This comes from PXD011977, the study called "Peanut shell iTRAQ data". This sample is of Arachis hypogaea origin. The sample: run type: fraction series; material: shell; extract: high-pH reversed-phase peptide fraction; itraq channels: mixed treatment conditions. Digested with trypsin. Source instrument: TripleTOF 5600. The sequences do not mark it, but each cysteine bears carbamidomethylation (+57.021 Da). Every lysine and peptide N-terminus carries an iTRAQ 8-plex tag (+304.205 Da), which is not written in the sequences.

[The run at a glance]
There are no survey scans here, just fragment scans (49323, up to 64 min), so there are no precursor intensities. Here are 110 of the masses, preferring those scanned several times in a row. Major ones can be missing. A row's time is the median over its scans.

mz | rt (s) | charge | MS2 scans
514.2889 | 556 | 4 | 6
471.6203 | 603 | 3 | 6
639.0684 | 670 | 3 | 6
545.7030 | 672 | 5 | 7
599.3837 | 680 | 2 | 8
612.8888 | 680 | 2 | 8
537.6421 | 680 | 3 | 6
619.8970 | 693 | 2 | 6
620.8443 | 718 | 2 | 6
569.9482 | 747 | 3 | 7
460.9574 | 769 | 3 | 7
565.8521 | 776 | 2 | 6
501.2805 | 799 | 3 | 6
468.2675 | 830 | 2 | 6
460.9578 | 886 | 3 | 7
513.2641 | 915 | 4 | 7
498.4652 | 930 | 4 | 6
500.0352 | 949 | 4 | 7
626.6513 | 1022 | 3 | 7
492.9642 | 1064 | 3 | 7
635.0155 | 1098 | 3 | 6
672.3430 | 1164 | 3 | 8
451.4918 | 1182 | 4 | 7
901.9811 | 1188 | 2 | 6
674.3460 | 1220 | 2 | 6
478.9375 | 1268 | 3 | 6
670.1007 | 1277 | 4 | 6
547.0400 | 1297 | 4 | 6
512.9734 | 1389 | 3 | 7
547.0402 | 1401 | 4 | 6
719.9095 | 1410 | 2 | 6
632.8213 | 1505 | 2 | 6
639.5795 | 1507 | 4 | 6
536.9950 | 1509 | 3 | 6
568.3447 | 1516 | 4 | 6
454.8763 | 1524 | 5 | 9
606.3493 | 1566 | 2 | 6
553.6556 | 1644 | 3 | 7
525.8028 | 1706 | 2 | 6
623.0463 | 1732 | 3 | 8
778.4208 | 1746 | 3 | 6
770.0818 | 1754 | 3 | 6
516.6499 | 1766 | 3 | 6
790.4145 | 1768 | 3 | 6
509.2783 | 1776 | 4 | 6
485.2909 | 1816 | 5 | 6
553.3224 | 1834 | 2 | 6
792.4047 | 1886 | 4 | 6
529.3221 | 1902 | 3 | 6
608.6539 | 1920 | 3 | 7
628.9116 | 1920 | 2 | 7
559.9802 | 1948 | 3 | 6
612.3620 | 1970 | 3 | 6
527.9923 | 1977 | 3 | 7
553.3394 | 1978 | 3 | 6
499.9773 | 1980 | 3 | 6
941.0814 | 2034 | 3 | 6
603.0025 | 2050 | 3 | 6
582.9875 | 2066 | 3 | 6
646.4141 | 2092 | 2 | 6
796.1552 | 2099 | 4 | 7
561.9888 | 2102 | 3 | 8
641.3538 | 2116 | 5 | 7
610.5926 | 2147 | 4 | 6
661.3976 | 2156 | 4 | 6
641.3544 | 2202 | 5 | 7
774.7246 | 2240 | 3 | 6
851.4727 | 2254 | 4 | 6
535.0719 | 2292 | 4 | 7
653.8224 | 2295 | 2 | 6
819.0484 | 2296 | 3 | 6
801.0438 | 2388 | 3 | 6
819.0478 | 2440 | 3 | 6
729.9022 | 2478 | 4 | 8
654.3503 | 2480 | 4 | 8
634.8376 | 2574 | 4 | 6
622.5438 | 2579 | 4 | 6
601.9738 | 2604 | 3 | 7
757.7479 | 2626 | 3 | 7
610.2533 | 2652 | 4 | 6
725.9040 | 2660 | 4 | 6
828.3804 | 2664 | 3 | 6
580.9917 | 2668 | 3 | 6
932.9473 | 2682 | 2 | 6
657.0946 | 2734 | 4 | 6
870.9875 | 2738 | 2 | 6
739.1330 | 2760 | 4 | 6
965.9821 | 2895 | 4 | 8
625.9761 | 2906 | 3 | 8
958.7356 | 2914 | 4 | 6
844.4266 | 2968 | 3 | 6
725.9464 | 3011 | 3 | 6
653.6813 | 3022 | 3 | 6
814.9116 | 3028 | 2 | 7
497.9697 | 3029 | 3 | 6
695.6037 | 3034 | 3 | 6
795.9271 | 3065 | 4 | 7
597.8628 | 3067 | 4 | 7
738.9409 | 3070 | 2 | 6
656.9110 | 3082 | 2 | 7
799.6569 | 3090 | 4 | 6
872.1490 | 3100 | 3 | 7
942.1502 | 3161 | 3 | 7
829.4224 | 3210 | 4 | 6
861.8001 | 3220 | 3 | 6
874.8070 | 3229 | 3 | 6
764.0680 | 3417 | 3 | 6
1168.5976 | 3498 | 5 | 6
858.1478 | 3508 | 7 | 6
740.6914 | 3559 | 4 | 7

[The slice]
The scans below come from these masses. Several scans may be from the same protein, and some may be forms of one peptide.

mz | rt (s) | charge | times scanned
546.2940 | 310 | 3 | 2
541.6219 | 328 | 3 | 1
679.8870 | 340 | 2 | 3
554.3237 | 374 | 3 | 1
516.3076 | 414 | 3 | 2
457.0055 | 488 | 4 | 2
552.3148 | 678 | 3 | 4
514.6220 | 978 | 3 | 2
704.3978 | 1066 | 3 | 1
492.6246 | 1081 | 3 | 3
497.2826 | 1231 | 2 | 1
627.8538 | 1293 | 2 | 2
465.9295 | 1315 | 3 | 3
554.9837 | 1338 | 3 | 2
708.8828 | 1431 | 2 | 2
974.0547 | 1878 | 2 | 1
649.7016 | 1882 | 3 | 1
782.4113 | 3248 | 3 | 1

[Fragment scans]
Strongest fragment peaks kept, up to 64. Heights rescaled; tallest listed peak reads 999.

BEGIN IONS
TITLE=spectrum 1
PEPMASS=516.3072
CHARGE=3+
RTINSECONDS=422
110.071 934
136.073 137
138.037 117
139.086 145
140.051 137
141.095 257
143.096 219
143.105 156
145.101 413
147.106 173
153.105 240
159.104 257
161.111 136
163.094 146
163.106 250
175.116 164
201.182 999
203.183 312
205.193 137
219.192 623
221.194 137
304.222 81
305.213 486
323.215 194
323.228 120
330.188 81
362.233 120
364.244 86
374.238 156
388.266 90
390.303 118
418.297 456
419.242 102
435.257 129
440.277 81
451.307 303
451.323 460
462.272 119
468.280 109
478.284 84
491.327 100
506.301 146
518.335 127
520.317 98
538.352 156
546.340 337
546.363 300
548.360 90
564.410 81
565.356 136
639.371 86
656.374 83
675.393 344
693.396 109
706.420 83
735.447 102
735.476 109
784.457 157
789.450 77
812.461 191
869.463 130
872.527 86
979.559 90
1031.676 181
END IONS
Peptide call: LQEHGLNK (very strong)
Explained peaks:
- 110.071: immonium H
- 305.213: whole tag
- 451.323: y1
- 418.297: b1
- 675.393: b3
- 546.363: b2
- 812.461: b4
- 565.356: y2
- 869.463: b5
- 390.303: a1
- 735.476: y4
- 872.527: y5

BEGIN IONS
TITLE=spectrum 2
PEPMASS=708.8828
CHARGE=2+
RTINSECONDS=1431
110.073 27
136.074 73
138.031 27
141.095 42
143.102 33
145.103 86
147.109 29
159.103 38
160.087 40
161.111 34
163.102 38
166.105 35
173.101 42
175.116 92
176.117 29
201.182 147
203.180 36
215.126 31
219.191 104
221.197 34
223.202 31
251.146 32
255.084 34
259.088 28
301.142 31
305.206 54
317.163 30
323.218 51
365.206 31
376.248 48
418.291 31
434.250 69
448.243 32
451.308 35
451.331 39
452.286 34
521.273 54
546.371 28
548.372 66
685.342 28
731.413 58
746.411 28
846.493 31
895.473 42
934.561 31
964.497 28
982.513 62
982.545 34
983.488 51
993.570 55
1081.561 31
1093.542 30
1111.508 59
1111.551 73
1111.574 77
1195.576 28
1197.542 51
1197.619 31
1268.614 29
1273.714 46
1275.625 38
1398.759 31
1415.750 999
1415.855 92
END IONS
Peptide call: ESPLYFAER isolated at M+1 (very weak)
Explained peaks:
- 1415.750: precursor
- 175.116: y1
- 136.074: immonium Y
- 434.250: b1
- 982.513: y8
- 731.413: b4
- 895.473: y7
- 448.243: y7^2
- 176.117: y1 13C
- 964.497: y8-18
- 685.342: y5

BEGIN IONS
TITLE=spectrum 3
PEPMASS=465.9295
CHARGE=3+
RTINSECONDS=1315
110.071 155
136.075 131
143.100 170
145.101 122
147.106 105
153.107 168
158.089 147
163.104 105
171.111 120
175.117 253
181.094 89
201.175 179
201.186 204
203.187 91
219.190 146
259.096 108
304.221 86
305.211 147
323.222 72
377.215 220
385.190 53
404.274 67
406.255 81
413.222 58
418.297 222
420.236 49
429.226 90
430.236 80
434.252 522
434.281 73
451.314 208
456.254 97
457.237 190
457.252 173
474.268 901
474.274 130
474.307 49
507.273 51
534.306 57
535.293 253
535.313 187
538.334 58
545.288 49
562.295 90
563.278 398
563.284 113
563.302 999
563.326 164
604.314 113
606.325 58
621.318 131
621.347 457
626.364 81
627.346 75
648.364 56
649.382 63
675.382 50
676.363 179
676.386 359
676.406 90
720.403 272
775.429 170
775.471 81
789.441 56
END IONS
Peptide call: EEIVFPTTR (very strong)
Explained peaks:
- 563.302: b2
- 474.268: y4
- 434.252: b1
- 621.347: y5
- 676.386: b3
- 720.403: y6
- 175.117: y1
- 535.293: a2
- 377.215: y3
- 457.237: y4-17
- 305.211: whole tag
- 604.314: y5-17
- 456.254: y4-18
- 406.255: a1
- 545.288: b2-18

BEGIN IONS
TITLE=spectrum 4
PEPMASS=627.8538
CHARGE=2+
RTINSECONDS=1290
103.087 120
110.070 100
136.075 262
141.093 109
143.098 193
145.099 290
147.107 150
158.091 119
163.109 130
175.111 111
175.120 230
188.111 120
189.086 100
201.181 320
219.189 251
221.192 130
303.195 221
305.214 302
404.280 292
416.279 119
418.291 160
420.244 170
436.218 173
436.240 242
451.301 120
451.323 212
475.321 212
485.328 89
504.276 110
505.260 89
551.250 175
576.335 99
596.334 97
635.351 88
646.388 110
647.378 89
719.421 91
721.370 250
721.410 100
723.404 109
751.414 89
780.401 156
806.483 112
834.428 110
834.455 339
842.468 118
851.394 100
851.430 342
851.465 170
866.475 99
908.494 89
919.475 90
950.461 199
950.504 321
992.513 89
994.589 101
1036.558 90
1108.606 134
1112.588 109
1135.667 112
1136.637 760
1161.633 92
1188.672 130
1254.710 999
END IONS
Peptide call: VAFELSER (strong)
Explained peaks:
- 1254.710: precursor
- 851.430: y7
- 305.214: whole tag
- 404.280: b1
- 175.120: y1
- 475.321: b2
- 780.401: y6
- 158.091: y1-17
- 504.276: y4
- 751.414: b4

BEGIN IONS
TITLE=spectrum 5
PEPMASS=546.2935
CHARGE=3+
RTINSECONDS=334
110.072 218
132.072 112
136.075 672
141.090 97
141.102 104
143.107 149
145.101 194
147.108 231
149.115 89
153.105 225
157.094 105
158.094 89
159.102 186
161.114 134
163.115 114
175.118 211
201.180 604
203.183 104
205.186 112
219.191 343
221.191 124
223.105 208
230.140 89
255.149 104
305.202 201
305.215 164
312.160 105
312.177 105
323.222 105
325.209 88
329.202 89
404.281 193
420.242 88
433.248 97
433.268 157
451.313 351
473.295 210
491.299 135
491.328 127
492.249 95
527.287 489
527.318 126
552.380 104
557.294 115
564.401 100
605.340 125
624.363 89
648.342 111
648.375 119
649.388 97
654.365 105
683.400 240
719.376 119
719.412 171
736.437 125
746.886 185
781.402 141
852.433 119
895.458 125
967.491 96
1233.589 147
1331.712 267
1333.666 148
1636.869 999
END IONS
Peptide call: VSYANDRPTGPR (strong)
Explained peaks:
- 1636.869: precursor
- 136.075: immonium Y
- 527.287: y5
- 683.400: y6
- 175.118: y1
- 473.295: b2-18
- 404.281: b1
- 1233.589: y11
- 781.402: y7-17
- 654.365: b3
- 312.160: y3-17
- 255.149: y2-17
- 492.249: y9^2
- 158.094: y1-17

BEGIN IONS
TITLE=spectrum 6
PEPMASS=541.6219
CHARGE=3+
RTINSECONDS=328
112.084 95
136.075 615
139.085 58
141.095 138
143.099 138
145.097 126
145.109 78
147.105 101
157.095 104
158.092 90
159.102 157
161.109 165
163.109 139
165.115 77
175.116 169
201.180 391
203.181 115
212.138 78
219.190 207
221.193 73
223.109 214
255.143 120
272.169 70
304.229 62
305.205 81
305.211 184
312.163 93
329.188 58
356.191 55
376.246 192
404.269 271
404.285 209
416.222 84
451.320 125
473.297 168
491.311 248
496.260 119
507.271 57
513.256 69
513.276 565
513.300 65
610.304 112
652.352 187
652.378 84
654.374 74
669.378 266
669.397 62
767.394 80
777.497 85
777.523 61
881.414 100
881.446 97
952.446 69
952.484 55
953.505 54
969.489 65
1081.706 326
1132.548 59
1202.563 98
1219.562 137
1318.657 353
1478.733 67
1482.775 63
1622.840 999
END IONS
Peptide call: VSYANDRPSGPR (very strong)
Explained peaks:
- 1622.840: precursor
- 136.075: immonium Y
- 513.276: y5
- 669.378: y6
- 491.311: b2
- 404.285: b1
- 652.352: y6-17
- 305.211: whole tag
- 175.116: y1
- 473.297: b2-18
- 1219.562: y11
- 255.143: y2-17
- 496.260: y5-17
- 610.304: y11^2
- 881.414: y8-17
- 1202.563: y11-17
- 312.163: y3-17
- 158.092: y1-17
- 416.222: y4
- 767.394: y7-17
- 654.374: b3
- 272.169: y2
- 952.446: y9-17
- 969.489: y9
- 1132.548: y10
- 329.188: y3

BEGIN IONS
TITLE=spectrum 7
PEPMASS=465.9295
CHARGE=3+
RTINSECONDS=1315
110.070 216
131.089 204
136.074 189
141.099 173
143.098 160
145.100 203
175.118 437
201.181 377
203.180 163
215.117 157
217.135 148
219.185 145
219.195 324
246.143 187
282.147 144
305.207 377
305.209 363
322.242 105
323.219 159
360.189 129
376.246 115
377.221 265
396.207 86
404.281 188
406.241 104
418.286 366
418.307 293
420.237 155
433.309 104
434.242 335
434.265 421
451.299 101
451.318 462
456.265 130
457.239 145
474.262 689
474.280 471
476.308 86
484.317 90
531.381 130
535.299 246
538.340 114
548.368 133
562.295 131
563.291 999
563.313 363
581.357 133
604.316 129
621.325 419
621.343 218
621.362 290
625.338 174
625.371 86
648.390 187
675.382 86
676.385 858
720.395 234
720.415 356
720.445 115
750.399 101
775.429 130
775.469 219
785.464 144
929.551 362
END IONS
The same precursor as scan 3 and at about the same time. The peaks in common include that scan's b2, b3, y1, y3, y4, y5 and y6.
Peptide call: EEIVFPTTR (very strong)
Explained peaks:
- 563.291: b2
- 676.385: b3
- 474.262: y4
- 175.118: y1
- 305.209: whole tag
- 377.221: y3
- 535.299: a2
- 720.395: y6
- 621.343: y5
- 648.390: a3
- 457.239: y4-17
- 456.265: y4-18
- 360.189: y3-17
- 604.316: y5-17

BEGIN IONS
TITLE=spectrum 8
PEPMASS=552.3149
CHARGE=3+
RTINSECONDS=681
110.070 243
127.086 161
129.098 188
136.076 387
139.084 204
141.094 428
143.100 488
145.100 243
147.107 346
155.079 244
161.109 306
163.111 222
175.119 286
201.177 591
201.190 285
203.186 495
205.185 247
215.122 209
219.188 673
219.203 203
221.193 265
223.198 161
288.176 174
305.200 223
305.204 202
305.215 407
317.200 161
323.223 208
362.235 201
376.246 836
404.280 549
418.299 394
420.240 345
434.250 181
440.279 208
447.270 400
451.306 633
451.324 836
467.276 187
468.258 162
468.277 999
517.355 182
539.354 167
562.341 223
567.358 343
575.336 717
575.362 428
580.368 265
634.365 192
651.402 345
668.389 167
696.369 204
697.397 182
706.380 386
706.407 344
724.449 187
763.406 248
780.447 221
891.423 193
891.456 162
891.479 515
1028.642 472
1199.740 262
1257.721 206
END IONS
Peptide call: AAQMGQIAEK (very strong)
Explained peaks:
- 451.324: y1
- 376.246: b1
- 575.336: b3
- 706.380: b4
- 651.402: y3
- 580.368: y2
- 763.406: b5
- 562.341: y2-18
- 634.365: y3-17
- 891.456: b6
- 317.200: y3-18^2

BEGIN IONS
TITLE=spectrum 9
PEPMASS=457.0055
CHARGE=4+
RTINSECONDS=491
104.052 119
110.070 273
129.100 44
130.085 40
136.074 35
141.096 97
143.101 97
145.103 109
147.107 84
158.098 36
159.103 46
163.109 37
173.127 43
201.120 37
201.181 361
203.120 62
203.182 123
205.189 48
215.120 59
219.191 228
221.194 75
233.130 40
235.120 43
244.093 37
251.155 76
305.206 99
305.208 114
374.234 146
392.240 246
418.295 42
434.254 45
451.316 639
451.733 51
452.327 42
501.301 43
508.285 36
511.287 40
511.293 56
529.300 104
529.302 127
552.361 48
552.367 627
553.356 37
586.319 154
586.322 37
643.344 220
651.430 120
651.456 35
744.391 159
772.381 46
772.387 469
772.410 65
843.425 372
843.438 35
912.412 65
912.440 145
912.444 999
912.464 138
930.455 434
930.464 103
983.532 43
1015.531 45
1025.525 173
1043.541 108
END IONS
Peptide call: SHGGEASIMVTK (very strong)
Explained peaks:
- 912.444: b7-18
- 451.316: y1
- 552.367: y2
- 772.387: b5
- 930.455: b7
- 843.425: b6
- 110.070: immonium H
- 392.240: b1
- 643.344: b4
- 1025.525: b8-18
- 744.391: a5
- 529.302: b2
- 651.430: y3
- 104.052: immonium M
- 1043.541: b8
- 511.293: b2-18
- 501.301: a2
- 244.093: internal GGE
- 586.322: b3

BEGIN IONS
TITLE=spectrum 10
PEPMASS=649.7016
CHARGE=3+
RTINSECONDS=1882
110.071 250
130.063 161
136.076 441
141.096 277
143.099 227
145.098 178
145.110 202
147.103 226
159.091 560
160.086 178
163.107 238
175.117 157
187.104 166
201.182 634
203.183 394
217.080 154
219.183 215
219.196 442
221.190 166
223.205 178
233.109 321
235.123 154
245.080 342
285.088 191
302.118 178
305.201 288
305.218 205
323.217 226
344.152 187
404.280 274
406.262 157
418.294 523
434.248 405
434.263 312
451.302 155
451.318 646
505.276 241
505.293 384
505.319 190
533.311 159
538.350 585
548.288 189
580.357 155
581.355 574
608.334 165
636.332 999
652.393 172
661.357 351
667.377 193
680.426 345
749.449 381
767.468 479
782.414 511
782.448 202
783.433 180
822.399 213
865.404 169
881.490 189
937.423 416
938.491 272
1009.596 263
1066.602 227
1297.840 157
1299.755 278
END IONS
Peptide call: IYVSLEGVDESK (very strong)
Explained peaks:
- 451.318: y1
- 538.350: y2
- 581.355: b2
- 418.294: b1
- 782.414: y4
- 767.468: b4
- 136.076: immonium Y
- 749.449: b4-18
- 680.426: b3
- 938.491: y6
- 1009.596: b6
- 1066.602: b7
- 881.490: y5

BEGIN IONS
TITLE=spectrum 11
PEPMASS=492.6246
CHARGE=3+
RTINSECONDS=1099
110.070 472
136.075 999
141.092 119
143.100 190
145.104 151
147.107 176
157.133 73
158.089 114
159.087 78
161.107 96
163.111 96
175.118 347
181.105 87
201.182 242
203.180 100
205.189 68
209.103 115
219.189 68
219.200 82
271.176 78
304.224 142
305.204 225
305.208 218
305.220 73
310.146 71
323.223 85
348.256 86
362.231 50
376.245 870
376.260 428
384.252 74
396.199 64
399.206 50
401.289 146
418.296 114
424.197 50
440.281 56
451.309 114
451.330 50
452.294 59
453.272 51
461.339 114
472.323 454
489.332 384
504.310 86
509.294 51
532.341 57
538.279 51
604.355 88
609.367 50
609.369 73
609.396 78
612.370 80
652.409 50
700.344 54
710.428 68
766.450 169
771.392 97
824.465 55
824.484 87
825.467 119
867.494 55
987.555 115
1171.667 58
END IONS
Peptide call: ALYGGTHALLR (very strong)
Explained peaks:
- 136.075: immonium Y
- 376.245: b1
- 110.070: immonium H
- 472.323: y4
- 489.332: b2
- 175.118: y1
- 766.450: b5
- 401.289: y3
- 209.103: internal HA
- 987.555: y9
- 158.089: y1-17
- 461.339: a2
- 348.256: a1
- 271.176: y2-17
- 710.428: y6
- 824.465: y8
- 867.494: b6
- 652.409: b3

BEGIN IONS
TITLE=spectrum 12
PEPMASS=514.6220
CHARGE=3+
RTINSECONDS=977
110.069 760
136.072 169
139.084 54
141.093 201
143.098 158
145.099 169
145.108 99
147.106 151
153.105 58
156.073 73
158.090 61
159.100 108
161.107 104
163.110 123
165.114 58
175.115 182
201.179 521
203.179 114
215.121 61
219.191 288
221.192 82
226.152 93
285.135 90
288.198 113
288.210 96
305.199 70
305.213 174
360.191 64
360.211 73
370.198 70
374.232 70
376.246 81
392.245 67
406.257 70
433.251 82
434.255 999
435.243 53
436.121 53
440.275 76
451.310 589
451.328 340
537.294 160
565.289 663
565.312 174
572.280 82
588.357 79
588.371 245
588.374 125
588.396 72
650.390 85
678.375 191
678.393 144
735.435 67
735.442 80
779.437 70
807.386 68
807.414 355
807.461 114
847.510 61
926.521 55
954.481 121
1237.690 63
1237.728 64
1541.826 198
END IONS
Peptide call: EMIEFHK (very strong)
Explained peaks:
- 434.255: b1
- 110.069: immonium H
- 565.289: b2
- 451.310: y1
- 807.414: b4
- 678.375: b3
- 305.213: whole tag
- 537.294: a2
- 588.374: y2
- 954.481: b5
- 650.390: a3
- 735.442: y3
- 406.257: a1

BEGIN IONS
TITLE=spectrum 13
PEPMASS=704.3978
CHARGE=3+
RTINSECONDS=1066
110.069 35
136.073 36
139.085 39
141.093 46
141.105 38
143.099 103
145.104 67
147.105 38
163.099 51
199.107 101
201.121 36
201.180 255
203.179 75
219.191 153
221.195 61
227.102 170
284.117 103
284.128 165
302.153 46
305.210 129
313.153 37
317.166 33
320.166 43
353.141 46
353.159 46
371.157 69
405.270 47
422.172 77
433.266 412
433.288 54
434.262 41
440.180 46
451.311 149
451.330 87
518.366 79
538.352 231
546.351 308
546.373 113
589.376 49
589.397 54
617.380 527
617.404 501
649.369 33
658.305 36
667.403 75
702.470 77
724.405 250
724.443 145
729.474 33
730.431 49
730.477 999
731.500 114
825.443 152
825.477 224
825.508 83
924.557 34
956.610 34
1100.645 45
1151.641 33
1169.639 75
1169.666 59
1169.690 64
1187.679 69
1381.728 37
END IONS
Peptide call: QLALPEGSSVTGESK (very strong)
Explained peaks:
- 730.477: b4
- 617.404: b3
- 433.266: b1
- 546.351: b2
- 724.405: y4
- 538.352: y2
- 825.477: y5
- 227.102: internal PE
- 284.128: internal PEG
- 451.311: y1
- 199.107: internal PE-28
- 518.366: a2
- 667.403: y3
- 1169.639: b9-18
- 371.157: internal PEGS
- 1187.679: b9
- 589.397: a3
- 405.270: a1
- 1100.645: b8
- 1381.728: y11

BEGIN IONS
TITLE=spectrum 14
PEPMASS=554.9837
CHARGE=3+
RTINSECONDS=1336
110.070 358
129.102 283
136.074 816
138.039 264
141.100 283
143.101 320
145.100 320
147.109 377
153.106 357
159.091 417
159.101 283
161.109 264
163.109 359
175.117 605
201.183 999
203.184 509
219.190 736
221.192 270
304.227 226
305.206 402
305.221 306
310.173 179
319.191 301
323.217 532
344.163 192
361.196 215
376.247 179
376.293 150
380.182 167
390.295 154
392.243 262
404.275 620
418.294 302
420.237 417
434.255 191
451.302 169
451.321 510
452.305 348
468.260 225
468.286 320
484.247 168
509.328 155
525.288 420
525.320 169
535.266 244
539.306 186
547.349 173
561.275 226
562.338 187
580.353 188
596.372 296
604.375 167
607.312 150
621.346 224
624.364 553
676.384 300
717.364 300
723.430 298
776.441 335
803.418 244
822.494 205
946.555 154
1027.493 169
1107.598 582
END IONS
Peptide call: YGVVVMEEK isolated at M+1 (moderate)
Explained peaks:
- 136.074: immonium Y
- 624.364: b3
- 451.321: y1
- 525.288: b2
- 723.430: b4
- 596.372: a3
- 822.494: b5
- 580.353: y2
- 562.338: y2-18

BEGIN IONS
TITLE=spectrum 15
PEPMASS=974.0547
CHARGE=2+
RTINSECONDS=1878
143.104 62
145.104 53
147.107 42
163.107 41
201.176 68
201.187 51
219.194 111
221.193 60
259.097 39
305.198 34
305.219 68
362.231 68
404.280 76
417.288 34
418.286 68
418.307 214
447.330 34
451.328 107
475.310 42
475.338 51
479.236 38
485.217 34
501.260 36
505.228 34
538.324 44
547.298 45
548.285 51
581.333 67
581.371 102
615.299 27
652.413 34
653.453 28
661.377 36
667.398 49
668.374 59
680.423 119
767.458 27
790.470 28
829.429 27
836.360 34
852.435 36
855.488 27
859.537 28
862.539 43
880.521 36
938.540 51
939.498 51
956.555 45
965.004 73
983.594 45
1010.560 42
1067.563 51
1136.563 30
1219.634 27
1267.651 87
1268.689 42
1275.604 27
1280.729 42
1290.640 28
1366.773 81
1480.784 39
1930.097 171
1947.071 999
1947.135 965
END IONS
Same neutral mass as scan 10, in a different charge state and at about the same time. The peaks in common include scan 10's b3, b4 and y1.
Peptide call: IYVSLEGVDESK (strong)
Explained peaks:
- 418.307: b1
- 680.423: b3
- 451.328: y1
- 581.371: b2
- 1267.651: y9
- 1366.773: y10
- 1067.563: y7
- 667.398: y3
- 862.539: b5-18
- 1280.729: b9
- 767.458: b4

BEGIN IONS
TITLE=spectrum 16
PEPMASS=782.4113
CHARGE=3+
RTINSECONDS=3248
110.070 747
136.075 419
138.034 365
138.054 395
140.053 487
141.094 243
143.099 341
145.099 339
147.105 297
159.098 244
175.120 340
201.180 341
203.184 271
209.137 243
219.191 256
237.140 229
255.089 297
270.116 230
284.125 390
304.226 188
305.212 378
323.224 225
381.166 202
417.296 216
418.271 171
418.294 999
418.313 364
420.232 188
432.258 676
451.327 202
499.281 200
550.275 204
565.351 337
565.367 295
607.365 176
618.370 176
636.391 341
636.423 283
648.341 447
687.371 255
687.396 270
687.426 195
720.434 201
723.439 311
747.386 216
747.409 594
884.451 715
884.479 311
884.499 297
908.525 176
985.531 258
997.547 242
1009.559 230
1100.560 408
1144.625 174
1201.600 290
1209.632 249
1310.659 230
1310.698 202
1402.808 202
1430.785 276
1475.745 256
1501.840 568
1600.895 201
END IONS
Peptide call: IFASFN[+0.9840]DTFIHVTDLSGR (very strong)
Explained peaks:
- 418.294: b1
- 110.070: immonium H
- 884.451: y8
- 432.258: y4
- 747.409: y7
- 648.341: y6
- 1100.560: b7
- 305.212: whole tag
- 636.391: b3
- 175.120: y1
- 723.439: b4
- 565.367: b2
- 1201.600: b8
- 985.531: b6
- 997.547: y9
- 499.281: y9^2
- 1144.625: y10

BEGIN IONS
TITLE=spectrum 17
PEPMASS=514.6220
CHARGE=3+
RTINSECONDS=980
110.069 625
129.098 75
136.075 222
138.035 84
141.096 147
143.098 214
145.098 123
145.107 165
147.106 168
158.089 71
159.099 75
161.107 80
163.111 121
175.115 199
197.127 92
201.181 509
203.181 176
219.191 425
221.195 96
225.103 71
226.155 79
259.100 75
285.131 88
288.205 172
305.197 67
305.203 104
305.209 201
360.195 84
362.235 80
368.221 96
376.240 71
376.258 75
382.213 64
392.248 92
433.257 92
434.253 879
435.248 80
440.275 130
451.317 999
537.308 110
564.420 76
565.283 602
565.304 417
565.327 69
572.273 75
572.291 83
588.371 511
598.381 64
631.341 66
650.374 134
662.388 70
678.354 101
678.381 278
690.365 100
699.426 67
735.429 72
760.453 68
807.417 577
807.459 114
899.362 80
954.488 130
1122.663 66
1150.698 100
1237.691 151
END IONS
Same precursor as scan 12 and at about the same time. The peaks in common include that scan's b1, b3, b4, b5, y1 and y2.
Peptide call: EMIEFHK (very strong)
Explained peaks:
- 451.317: y1
- 434.253: b1
- 110.069: immonium H
- 807.417: b4
- 588.371: y2
- 565.304: b2
- 678.381: b3
- 305.209: whole tag
- 650.374: a3
- 954.488: b5
- 537.308: a2
- 368.221: y3^2
- 285.131: internal FH

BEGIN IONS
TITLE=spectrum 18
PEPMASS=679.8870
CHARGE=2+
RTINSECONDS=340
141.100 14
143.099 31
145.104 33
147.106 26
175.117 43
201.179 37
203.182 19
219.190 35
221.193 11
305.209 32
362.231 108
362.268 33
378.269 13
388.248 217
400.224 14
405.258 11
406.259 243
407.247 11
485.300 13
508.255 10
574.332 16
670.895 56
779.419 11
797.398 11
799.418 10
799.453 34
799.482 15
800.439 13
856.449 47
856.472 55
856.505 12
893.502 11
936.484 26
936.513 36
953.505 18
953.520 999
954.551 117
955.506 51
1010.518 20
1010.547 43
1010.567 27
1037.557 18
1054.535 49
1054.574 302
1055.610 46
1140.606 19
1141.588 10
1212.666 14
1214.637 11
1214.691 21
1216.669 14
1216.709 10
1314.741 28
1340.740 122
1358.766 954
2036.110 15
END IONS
Peptide call: TPGPGAQSALR (very strong)
Explained peaks:
- 953.520: y10
- 1358.766: precursor
- 406.259: b1
- 670.895: precursor-18^2
- 856.472: y9
- 1054.535: b9-17
- 175.117: y1
- 799.453: y8
- 936.484: y10-17
- 574.332: y5
- 400.224: y8^2
- 485.300: b2-18
- 378.269: a1
- 508.255: internal PGPGAQ

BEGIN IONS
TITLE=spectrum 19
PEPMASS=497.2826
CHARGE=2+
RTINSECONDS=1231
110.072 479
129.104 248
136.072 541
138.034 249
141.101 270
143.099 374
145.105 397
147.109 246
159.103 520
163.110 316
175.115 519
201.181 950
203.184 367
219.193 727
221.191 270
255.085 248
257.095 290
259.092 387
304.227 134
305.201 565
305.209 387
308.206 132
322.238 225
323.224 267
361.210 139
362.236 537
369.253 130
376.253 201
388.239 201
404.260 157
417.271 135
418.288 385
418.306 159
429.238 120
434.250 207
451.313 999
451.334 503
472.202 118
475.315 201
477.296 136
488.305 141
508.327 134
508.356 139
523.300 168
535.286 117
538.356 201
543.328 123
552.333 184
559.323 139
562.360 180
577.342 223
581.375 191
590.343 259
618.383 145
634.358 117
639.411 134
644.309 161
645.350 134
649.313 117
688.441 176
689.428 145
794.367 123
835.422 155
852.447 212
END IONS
Peptide call: unassigned

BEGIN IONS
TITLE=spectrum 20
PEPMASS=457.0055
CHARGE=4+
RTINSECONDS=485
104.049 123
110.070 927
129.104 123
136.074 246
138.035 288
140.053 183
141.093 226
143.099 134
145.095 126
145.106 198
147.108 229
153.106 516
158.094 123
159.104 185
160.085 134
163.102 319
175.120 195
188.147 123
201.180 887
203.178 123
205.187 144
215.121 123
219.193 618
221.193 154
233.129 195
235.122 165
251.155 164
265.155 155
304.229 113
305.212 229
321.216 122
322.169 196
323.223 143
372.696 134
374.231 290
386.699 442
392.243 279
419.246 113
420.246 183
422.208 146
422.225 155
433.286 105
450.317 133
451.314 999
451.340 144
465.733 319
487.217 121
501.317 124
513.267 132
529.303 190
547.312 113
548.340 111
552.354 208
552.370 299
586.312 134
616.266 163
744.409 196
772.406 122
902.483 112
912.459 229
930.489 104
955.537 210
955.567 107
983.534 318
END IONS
The same precursor as scan 9 and at about the same time. Recurring here: that scan's b1, b2, y1 and y2.
Peptide call: SHGGEASIMVTK (very strong)
Explained peaks:
- 451.314: y1
- 110.070: immonium H
- 386.699: b5^2
- 465.733: b7^2
- 552.370: y2
- 392.243: b1
- 305.212: whole tag
- 912.459: b7-18
- 529.303: b2
- 265.155: b2^2
- 422.225: b6^2
- 513.267: b8-18^2
- 501.317: a2

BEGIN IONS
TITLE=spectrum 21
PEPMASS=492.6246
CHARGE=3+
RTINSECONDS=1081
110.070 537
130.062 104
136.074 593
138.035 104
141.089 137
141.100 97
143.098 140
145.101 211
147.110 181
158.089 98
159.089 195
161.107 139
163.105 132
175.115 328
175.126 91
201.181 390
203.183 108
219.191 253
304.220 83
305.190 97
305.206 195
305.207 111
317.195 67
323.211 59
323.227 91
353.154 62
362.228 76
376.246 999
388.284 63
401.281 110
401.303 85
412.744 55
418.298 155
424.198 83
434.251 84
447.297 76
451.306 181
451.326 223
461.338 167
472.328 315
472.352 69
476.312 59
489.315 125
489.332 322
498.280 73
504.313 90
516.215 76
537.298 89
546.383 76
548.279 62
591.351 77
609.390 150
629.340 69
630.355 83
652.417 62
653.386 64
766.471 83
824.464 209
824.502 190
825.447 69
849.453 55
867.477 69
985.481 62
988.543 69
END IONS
Same precursor as scan 11 and at about the same time. Recurring here: that scan's b1, b2, b6, y1, y3, y4 and y8.
Peptide call: ALYGGTHALLR (very strong)
Explained peaks:
- 376.246: b1
- 136.074: immonium Y
- 110.070: immonium H
- 175.115: y1
- 489.332: b2
- 472.328: y4
- 824.464: y8
- 461.338: a2
- 609.390: y5
- 305.207: whole tag
- 401.281: y3
- 158.089: y1-17
- 305.190: y5^2
- 867.477: b6
- 353.154: internal GGTH
- 849.453: b6-18
- 412.744: y8^2

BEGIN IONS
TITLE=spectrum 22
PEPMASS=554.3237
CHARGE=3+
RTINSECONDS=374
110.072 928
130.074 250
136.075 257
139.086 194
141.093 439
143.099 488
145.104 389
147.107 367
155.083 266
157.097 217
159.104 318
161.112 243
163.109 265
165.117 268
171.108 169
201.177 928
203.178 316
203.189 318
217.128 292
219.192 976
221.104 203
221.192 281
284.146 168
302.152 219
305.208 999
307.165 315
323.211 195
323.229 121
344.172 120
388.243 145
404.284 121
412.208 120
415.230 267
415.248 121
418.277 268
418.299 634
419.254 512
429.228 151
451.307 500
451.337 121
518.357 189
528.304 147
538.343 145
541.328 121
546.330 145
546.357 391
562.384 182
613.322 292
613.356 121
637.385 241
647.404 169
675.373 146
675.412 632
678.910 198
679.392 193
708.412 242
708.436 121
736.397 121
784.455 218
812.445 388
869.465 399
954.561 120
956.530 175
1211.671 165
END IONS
Against scan 1, the neutral mass is about 114.05 Da heavier. The peaks in common include scan 1's b1, b2, b4 and b5. Shifted by that mass: scan 1's y2 to 679.392 (y3 here).
Peptide call: LQEHGLNKN (very strong)
Explained peaks:
- 305.208: whole tag
- 110.072: immonium H
- 418.299: b1
- 869.465: b5
- 546.357: b2
- 812.445: b4
- 613.322: y8-18^2
- 784.455: a4
- 679.392: y3
- 518.357: a2
- 647.404: a3

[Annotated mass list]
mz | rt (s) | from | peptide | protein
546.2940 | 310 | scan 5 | VSYANDRPTGPR | RRM domain-containing protein (A0A445DKG9)
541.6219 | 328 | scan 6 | VSYANDRPSGPR | a variant or close relative of RRM domain-containing protein (A0A445DKG9)
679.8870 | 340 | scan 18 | TPGPGAQSALR | 40S ribosomal protein S14 (A0A444ZT52)
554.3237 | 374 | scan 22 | LQEHGLNKN | Methionine gamma-lyase (A0A444XPF7)
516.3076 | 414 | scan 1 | LQEHGLNK | Methionine gamma-lyase (A0A444XPF7)
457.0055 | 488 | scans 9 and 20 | SHGGEASIMVTK | mannose-1-phosphate guanylyltransferase (A0A444YCY5)
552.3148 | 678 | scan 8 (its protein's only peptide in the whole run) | AAQMGQIAEK | Double-stranded DNA-binding protein (B4UW59) (rests on one peptide)
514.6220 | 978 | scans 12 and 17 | EMIEFHK | mannose-1-phosphate guanylyltransferase (A0A444YCY5)
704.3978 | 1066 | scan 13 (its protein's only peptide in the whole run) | QLALPEGSSVTGESK | very-long-chain (3R)-3-hydroxyacyl-CoA dehydratase (A0A444Y6M9) (rests on one peptide)
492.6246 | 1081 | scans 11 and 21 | ALYGGTHALLR | Methionine gamma-lyase (A0A444XPF7)
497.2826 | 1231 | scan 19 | not assigned | -
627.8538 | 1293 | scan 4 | VAFELSER | Methionine gamma-lyase (A0A444XPF7)
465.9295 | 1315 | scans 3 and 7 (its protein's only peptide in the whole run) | EEIVFPTTR | low-specificity L-threonine aldolase (A0A445CP33) (rests on one peptide)
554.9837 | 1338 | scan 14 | YGVVVMEEK isolated at M+1 (uncertain) | mannose-1-phosphate guanylyltransferase (A0A444YCY5), if the peptide is right
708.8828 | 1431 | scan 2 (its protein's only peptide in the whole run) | ESPLYFAER isolated at M+1 (only a guess) | Tryptophan synthase (A0A445ALZ9), if the peptide is right (rests on one peptide)
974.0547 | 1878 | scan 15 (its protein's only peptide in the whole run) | IYVSLEGVDESK | Calcyclin-binding protein (A0A444ZJ15) (rests on one peptide)
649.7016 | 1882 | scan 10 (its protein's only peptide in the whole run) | IYVSLEGVDESK | Calcyclin-binding protein (A0A444ZJ15) (rests on one peptide)
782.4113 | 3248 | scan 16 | IFASFN[+0.9840]DTFIHVTDLSGR | 40S ribosomal protein S14 (A0A444ZT52)

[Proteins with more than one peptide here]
- Scans 1, 4, 11, 21 and 22: 4 peptides of Methionine gamma-lyase (Ahy_B09g097316, A0A444XPF7). These scans cover residues 141-151, 283-290 and 434-442 of its 442 residues.
- Scans 5 and 6: 2 peptides of RRM domain-containing protein (Ahy_A04g021461, A0A445DKG9) or of its close relatives.
- Scans 9, 12, 17 and 20: 2 peptides of mannose-1-phosphate guanylyltransferase (Ahy_A07g032032, A0A444YCY5). These scans cover residues 120-138 of its 361 residues. Scan 14 may belong here too.
- Scans 16 and 18: 2 peptides of 40S ribosomal protein S14 (Ahy_B03g062102, A0A444ZT52). These scans cover residues 65-82 and 139-149 of its 183 residues.